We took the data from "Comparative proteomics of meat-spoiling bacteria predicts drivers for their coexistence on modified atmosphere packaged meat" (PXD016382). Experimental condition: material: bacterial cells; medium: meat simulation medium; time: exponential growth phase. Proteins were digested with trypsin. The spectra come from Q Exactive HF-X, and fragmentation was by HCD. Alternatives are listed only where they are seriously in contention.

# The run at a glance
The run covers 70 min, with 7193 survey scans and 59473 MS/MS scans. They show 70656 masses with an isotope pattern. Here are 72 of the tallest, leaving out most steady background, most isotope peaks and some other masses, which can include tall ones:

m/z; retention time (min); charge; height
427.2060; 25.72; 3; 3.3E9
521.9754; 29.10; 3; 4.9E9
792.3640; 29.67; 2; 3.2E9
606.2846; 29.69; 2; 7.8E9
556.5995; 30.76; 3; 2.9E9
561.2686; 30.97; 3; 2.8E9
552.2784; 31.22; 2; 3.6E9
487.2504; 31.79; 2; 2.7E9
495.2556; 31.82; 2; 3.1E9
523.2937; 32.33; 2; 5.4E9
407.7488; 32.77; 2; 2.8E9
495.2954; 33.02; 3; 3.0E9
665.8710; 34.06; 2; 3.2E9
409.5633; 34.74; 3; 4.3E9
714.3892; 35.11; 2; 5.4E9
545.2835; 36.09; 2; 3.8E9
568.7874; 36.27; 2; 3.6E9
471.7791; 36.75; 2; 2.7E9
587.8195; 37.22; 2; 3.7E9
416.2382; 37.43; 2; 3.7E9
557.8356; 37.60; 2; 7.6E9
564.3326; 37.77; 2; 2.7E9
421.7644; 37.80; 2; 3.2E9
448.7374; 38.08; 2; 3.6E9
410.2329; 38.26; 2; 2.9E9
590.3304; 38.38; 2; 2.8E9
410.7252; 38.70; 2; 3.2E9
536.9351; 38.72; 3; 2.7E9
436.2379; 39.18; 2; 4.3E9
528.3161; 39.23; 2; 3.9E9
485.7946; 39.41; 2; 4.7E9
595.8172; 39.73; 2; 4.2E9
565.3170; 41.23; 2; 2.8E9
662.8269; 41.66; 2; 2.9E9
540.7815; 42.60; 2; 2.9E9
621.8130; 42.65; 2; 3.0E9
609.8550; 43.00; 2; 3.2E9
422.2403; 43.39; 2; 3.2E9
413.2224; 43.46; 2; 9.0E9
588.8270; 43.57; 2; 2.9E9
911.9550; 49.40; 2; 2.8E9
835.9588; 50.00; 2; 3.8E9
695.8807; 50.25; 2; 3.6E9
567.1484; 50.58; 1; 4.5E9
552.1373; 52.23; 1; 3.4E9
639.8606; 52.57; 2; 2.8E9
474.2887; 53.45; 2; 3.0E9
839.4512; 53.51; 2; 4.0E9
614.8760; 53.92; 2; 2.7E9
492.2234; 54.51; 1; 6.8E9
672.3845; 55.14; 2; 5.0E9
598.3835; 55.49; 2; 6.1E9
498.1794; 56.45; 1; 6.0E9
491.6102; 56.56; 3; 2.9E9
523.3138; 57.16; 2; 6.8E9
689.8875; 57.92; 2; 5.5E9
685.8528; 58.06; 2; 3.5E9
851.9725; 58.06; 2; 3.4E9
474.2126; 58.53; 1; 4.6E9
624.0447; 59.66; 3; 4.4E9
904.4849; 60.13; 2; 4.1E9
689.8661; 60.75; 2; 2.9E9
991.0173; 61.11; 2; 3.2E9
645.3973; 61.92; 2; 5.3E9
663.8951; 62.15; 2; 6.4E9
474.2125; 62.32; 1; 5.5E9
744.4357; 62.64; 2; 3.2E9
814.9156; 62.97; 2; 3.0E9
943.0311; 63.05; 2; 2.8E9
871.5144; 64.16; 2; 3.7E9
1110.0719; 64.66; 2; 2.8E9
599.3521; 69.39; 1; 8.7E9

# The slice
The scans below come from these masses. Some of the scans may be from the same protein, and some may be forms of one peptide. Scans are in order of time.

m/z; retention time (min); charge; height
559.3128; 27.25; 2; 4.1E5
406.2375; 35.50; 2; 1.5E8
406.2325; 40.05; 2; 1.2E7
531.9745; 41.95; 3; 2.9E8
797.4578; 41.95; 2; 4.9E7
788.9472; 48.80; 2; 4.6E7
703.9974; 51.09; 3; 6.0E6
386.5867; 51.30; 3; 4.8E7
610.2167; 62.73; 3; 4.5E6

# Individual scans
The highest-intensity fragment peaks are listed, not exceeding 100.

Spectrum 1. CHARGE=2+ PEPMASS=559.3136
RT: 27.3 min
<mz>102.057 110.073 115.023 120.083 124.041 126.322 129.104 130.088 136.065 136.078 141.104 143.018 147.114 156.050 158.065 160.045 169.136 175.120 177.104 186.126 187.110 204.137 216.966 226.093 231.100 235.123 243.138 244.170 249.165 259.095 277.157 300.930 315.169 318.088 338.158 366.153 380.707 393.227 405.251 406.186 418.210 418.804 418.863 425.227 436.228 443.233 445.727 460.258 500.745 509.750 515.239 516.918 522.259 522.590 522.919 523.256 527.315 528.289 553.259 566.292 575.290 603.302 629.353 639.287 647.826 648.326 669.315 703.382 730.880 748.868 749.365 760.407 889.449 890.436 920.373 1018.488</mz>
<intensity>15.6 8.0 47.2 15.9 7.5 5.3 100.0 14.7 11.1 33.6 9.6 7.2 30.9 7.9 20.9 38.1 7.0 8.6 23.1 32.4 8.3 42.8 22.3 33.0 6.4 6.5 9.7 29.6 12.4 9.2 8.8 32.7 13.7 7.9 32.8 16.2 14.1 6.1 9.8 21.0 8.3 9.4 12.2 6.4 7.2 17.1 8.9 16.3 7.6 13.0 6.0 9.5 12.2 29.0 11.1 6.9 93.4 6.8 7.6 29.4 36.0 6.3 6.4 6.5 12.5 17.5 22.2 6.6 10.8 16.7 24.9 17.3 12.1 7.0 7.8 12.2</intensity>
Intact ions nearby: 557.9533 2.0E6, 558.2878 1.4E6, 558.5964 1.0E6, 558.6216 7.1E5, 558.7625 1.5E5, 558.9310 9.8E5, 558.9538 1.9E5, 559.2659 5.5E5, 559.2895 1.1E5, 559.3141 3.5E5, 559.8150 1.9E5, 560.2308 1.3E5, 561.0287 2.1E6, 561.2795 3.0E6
Fragment ions: no assignments
First choice: not identified

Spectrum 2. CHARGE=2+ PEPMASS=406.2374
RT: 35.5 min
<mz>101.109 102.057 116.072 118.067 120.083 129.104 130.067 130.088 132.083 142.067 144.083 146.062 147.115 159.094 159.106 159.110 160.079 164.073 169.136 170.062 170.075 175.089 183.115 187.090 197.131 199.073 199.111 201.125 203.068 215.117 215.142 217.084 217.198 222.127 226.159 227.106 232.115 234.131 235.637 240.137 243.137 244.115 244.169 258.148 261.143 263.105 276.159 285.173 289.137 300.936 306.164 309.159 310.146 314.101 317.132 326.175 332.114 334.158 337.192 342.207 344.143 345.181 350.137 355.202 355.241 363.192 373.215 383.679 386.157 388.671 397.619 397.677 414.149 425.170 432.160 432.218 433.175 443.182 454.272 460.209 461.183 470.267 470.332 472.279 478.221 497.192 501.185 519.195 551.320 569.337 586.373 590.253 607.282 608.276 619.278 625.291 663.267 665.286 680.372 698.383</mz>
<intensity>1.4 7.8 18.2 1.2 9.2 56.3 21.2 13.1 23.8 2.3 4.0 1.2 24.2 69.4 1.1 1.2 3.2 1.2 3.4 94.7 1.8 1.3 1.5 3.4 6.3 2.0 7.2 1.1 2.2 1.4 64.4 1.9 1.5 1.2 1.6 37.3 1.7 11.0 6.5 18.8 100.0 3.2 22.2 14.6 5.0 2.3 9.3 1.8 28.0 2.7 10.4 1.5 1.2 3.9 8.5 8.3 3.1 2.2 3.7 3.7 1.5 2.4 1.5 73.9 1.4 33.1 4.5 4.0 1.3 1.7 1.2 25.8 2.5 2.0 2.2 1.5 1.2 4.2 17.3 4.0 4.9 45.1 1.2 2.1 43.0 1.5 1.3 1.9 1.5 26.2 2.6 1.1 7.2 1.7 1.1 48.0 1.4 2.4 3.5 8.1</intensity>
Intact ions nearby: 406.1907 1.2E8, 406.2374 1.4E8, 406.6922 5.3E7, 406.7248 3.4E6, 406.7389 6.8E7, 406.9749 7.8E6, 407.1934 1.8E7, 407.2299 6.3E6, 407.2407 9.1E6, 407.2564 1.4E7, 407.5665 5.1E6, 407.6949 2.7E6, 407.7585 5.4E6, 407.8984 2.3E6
Fragment ions:
243.137	b2
355.202	y3-H2O
215.142	a2
470.267	y4
569.337	y5
244.169	y2
116.072	y1
454.272	internal VPEK
326.175	internal EVP
698.383	y6
102.057	imm E
235.637	y4++
373.215	y3
342.207	b3
680.372	y6-H2O
285.173	y5++
226.159	y2-H2O
101.109	imm K
First choice: IEVPEKP
Posterior probability: 99%

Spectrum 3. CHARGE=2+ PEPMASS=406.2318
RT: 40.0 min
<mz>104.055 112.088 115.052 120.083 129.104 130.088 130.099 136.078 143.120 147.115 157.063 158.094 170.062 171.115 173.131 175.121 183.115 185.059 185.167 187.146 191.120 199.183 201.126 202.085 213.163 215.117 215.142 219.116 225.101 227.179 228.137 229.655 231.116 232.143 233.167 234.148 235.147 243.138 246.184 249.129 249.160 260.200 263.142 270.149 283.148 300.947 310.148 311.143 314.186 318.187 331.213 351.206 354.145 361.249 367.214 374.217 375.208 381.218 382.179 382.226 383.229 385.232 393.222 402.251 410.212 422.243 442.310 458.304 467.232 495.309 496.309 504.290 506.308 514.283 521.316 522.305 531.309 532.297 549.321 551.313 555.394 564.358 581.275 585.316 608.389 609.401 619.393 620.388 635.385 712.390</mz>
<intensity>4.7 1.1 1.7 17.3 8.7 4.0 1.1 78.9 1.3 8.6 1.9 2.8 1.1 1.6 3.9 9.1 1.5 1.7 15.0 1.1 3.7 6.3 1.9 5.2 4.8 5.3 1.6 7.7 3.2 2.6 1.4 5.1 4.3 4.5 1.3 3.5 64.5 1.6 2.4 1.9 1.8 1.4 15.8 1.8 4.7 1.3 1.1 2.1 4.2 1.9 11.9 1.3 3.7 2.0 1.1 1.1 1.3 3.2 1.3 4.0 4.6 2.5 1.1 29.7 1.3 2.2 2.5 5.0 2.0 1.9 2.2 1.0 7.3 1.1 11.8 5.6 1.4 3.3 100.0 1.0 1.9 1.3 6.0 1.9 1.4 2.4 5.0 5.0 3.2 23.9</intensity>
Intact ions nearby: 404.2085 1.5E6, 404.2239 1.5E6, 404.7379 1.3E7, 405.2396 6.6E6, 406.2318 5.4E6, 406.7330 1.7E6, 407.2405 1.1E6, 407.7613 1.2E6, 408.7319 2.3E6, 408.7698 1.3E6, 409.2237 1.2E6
Fragment ions:
549.321	y5
136.078	imm Y
235.147	a2
402.251	y4
712.390	y6
120.083	imm F
263.142	b2
331.213	y3
175.121	y1
219.116	internal FA
215.117	y2-NH3
283.148	internal YF-CO
232.143	y2
314.186	y3-NH3
191.120	internal FA-CO
532.297	y5-NH3
158.094	y1-NH3
311.143	internal YF
318.187	internal FAV
171.115	internal AV
228.137	internal AVG
382.179	internal YFA
375.208	internal FAVG
410.212	b3
143.120	internal AV-CO
112.088	imm R-NH3
First choice: VYFAVGR
Posterior probability: 99%

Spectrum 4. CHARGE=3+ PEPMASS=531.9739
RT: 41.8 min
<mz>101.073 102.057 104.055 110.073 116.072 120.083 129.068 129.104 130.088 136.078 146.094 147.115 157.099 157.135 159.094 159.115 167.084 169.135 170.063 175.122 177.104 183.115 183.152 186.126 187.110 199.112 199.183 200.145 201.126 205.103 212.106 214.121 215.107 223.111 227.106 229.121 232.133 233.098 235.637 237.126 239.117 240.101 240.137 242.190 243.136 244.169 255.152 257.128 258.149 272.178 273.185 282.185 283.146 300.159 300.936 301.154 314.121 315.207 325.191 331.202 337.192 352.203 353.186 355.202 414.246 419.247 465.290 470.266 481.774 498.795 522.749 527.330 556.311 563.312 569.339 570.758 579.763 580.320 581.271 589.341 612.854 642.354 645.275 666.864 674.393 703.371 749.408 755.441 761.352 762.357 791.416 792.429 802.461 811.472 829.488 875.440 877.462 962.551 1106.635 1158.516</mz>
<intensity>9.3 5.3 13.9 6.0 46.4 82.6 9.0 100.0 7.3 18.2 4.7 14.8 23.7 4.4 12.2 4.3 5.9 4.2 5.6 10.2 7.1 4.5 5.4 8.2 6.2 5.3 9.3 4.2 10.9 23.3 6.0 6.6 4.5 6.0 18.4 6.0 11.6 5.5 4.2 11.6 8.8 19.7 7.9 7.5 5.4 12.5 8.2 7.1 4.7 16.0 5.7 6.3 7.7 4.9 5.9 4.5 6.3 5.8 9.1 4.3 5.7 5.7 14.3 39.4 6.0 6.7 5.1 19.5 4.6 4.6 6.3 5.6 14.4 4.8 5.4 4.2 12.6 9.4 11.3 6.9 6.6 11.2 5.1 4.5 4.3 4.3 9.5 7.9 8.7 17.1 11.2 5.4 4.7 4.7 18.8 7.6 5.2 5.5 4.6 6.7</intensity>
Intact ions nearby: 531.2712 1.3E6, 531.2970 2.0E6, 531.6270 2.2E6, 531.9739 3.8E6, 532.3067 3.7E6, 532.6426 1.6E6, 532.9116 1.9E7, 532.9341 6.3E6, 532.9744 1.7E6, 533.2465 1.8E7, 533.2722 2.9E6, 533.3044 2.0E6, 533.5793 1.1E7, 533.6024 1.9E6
Against scan 2, this peptide measures about 782.44 Da heavier. The peaks in common include that scan's y1, y2, y4, y4++ and y5.
Fragment ions:
116.072	y1
355.202	y3-H2O
240.101	b2-NH3
470.266	y4
556.311	y10++
353.186	b3-NH3
244.169	y2
580.320	b5-H2O
101.073	a1
239.117	b2-H2O
257.128	b2
612.854	y11++
187.110	y3++
352.203	b3-H2O
569.339	y5
102.057	imm E
465.290	b4-H2O
811.472	y7
498.795	y9++
1106.635	b10-H2O
301.154	internal DGK
666.864	b12-H2O++
235.637	y4++
First choice: QQIIDGKIEVPEKP
Posterior probability: 99%

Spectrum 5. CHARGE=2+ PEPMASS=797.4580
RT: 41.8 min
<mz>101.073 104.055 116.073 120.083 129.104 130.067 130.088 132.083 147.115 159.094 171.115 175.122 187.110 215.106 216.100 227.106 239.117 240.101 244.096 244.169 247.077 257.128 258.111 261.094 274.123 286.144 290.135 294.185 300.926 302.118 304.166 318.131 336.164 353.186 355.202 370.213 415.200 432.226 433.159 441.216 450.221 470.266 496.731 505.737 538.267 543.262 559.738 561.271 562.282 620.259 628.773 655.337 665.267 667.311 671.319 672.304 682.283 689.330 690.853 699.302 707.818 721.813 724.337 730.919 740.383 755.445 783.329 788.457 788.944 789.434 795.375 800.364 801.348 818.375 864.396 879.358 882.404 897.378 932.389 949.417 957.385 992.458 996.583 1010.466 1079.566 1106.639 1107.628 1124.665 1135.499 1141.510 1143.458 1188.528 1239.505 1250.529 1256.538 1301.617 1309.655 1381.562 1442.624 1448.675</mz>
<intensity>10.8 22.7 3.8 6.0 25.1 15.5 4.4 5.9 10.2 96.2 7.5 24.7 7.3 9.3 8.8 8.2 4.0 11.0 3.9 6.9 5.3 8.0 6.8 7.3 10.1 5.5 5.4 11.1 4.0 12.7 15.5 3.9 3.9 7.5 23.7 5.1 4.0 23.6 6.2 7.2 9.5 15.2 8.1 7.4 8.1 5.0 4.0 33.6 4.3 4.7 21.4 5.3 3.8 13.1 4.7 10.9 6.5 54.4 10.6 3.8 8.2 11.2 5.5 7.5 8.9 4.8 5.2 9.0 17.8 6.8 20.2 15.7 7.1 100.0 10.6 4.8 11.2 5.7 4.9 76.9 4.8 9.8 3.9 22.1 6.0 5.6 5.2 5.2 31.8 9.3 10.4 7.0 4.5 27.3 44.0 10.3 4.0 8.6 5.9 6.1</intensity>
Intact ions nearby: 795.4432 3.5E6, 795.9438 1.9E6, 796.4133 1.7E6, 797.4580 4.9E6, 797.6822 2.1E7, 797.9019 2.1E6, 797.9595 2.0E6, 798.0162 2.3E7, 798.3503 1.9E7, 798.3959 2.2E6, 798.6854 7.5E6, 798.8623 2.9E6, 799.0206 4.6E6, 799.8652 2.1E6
The same neutral mass as scan 4, in a different charge state and at about the same time. Shared peaks include scan 4's b2, y1, y2 and y4.
Fragment ions:
355.202	y3-H2O
788.944	p-NH3++
470.266	y4
240.101	b2-NH3
101.073	a1
788.457	p-H2O++
257.128	b2
730.919	b13-H2O++
353.186	b3-NH3
244.169	y2
1106.639	b10-H2O
1107.628	b10-NH3
370.213	b3
239.117	b2-H2O
996.583	y9
116.073	y1
First choice: QQIIDGKIEVPEKP
Posterior probability: 90%
Looks chimeric with: IGETHEGASQMDWMEQEQER, 3+, precursor 797.68. Ions: b2 171.115, y1 175.122, y2 304.166, y3 432.226, b5 538.267, y4 561.271, b6 667.311, y5 689.330, b7 724.337, b8 795.375, y6 818.375, b9 882.404, y7 949.417, b10 1010.466, y8 1135.499, b11 1141.510, y9 1250.529, b12 1256.538, y10 1381.562, b13 1442.624

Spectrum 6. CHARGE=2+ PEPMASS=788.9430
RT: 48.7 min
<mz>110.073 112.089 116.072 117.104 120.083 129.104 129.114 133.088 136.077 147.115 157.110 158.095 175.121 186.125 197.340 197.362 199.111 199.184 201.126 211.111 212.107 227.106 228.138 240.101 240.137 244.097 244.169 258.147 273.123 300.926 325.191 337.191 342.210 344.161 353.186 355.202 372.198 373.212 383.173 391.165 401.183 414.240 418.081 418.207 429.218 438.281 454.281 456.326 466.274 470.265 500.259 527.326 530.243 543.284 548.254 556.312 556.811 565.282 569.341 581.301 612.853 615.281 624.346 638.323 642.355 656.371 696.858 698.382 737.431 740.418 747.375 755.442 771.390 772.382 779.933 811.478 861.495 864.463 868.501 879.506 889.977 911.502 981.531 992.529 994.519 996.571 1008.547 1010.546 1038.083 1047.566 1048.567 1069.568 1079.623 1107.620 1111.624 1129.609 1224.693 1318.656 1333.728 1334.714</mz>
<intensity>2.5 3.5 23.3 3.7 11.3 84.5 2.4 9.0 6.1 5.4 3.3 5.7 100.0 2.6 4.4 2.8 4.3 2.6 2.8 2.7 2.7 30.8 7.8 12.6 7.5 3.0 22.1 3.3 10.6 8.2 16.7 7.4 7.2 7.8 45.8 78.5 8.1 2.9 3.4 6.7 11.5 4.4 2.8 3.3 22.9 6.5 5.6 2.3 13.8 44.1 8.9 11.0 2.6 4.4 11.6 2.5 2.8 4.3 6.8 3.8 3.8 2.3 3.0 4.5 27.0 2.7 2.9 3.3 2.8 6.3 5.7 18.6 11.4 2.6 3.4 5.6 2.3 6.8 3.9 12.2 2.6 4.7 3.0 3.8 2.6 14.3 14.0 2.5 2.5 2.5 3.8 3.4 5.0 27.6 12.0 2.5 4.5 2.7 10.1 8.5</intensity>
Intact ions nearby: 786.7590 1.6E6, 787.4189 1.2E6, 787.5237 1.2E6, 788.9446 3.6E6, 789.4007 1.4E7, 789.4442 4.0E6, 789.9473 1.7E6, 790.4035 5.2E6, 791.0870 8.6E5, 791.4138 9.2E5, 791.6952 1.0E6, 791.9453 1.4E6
Relative to scan 4, this peptide measures about 17.03 Da lighter. Recurring here: scan 4's y1, y2, y4, y5, y10++ and y11++. Moved by the same mass: scan 4's b2 to 240.101.
Fragment ions:
355.202	y3-H2O
353.186	b3
470.265	y4
1107.620	b10
116.072	y1
244.169	y2
325.191	a3
1008.547	b9
466.274	b4
240.101	b2
879.506	b8
1111.624	y10
1333.728	b12
342.210	internal IID
569.341	y5
1079.623	a10
1224.693	y11
638.323	b6
414.240	internal IDGK
581.301	b5
612.853	y11++
779.933	p-H2O++
698.382	y6
373.212	y3
556.811	y10++ 13C
212.107	a2
556.312	y10++
861.495	b8-H2O
First choice: (pyro)-QQIIDGKIEVPEKP
Posterior probability: 99%

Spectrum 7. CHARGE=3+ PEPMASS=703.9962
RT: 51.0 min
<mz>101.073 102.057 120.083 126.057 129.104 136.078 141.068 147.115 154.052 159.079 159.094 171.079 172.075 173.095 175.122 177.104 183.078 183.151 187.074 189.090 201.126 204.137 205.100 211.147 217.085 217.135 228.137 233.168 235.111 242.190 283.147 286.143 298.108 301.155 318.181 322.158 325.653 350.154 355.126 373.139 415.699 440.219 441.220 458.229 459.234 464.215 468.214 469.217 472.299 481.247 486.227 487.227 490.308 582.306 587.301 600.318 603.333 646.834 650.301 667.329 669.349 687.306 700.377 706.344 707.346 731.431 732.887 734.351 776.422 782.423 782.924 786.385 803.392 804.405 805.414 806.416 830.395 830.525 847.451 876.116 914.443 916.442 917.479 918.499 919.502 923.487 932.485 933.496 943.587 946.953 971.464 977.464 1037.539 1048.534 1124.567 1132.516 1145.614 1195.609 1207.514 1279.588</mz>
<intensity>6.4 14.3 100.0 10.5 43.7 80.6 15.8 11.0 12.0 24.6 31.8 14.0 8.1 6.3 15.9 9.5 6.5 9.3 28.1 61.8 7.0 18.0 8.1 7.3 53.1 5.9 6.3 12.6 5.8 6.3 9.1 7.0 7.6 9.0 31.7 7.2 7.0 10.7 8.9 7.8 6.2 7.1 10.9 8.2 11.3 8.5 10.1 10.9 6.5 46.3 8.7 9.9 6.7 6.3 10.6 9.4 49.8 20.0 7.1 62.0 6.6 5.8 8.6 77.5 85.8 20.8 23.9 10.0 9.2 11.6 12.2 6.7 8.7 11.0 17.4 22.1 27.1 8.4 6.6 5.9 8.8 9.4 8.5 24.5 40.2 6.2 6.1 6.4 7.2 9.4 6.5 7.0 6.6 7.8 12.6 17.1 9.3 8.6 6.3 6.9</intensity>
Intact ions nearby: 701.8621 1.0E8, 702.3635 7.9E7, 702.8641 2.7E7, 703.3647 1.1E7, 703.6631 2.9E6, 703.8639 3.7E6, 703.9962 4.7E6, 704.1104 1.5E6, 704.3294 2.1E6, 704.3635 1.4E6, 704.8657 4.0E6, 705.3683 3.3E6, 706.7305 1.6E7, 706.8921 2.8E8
Fragment ions: no assignments
First choice: unidentified

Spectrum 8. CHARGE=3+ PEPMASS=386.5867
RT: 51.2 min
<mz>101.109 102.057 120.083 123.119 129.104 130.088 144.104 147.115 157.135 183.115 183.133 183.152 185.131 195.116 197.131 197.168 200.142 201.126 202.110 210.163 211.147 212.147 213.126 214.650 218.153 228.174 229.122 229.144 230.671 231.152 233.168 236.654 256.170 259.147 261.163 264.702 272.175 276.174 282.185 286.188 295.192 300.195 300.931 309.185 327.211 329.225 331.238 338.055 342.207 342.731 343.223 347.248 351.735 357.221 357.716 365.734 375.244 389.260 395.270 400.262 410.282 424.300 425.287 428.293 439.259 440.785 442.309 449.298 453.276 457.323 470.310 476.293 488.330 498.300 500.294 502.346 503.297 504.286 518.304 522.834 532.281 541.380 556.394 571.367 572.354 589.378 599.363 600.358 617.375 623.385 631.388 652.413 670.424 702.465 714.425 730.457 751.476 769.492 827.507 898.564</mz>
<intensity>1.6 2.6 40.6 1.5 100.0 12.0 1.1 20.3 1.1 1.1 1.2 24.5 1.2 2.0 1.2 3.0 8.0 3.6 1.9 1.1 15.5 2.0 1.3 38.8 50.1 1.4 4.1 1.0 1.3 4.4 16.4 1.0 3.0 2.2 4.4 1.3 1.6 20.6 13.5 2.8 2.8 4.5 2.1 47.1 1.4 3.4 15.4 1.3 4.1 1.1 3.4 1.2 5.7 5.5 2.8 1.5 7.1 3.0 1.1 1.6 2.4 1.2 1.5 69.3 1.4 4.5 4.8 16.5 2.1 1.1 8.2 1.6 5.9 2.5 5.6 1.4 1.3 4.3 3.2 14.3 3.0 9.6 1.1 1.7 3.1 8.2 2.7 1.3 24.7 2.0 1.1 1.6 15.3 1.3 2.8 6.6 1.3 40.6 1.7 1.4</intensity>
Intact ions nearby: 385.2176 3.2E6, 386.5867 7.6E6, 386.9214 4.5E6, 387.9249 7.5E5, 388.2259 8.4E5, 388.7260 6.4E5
Fragment ions:
129.104	y1-H2O
428.293	y4
218.153	y2
120.083	imm F
769.492	y7
214.650	y4++
617.375	b5
183.152	internal LP-CO
276.174	internal FK
147.115	y1
449.298	y8++
233.168	a2
211.147	internal LP
331.238	y3
670.424	y6
522.834	y9++
282.185	internal PIA
130.088	y1-NH3
541.380	y5
589.378	a5
200.142	y2-H2O
375.244	internal FKV
730.457	b6
488.330	b4
357.221	b6-NH3++
440.785	y8-NH3++
261.163	b2
504.286	internal FKVE
229.122	internal VE
342.207	internal VEL
201.126	y2-NH3
389.260	b3
599.363	b5-H2O
102.057	imm E
410.282	y4-H2O
453.276	internal ELPI
827.507	b7
652.413	y6-H2O
101.109	imm K
365.734	b6++
228.174	internal KV
439.259	internal VELP
702.465	a6
751.476	y7-H2O
185.131	internal IA
157.135	internal IA-CO
395.270	internal LPIA
First choice: LFKVELPIAK
Posterior probability: 75%
Also possible: LFKVELPLAK (confidence 25%)
These differ only by I and L, which have the same mass.

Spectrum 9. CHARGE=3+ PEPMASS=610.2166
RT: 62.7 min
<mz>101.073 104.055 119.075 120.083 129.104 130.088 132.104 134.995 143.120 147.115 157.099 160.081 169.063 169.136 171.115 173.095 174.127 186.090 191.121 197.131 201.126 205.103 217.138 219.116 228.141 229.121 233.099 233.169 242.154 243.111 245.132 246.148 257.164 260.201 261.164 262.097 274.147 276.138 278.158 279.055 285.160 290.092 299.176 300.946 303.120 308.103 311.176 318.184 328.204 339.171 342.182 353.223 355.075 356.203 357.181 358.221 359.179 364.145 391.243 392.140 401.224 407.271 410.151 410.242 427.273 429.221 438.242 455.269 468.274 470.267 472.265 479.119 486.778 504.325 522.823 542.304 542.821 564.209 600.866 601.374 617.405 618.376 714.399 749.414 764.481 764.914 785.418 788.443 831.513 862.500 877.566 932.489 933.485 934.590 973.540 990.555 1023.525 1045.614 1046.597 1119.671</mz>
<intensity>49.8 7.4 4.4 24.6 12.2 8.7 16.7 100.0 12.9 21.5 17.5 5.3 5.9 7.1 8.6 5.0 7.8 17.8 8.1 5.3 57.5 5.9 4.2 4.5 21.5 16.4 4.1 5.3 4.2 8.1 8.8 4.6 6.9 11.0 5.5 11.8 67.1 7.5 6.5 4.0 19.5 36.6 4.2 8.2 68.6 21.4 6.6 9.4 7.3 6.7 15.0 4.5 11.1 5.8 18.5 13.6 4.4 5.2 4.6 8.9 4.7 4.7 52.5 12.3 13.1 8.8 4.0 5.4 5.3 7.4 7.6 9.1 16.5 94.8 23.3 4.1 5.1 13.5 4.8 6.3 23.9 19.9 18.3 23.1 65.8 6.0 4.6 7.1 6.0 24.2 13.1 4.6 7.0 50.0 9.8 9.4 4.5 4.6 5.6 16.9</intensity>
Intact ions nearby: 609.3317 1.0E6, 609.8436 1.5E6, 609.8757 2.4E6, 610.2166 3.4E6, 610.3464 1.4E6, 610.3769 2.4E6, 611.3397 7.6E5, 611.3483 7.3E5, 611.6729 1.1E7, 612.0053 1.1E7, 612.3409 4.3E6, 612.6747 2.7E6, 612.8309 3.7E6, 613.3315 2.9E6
Fragment ions: no assignments
First choice: unassigned

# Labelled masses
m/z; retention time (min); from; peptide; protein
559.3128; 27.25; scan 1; no label; -
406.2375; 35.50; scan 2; IEVPEKP; BMP family ABC transporter substrate-binding protein (A0A2R8A1H4)
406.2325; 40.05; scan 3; VYFAVGR; Glycine/betaine ABC transporter (A0A2R8A0U3)
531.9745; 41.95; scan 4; QQIIDGKIEVPEKP; BMP family ABC transporter substrate-binding protein (A0A2R8A1H4)
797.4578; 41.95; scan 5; QQIIDGKIEVPEKP; BMP family ABC transporter substrate-binding protein (A0A2R8A1H4)
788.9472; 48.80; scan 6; (pyro)-QQIIDGKIEVPEKP; BMP family ABC transporter substrate-binding protein (A0A2R8A1H4)
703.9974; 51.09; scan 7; no label; -
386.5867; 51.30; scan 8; LFKVELPIAK (I or L uncertain); Glycine/betaine ABC transporter (A0A2R8A0U3)
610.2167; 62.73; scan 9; no label; -

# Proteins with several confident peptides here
- Scans 2, 4, 5 and 6: 2 peptides of BMP family ABC transporter substrate-binding protein (CKN69_12515, A0A2R8A1H4). These scans cover residues 334-347 of its 347 residues.
- Scans 3 and 8: 2 peptides of Glycine/betaine ABC transporter (CKN69_11005, A0A2R8A0U3). These scans cover residues 200-209 and 242-248 of its 282 residues.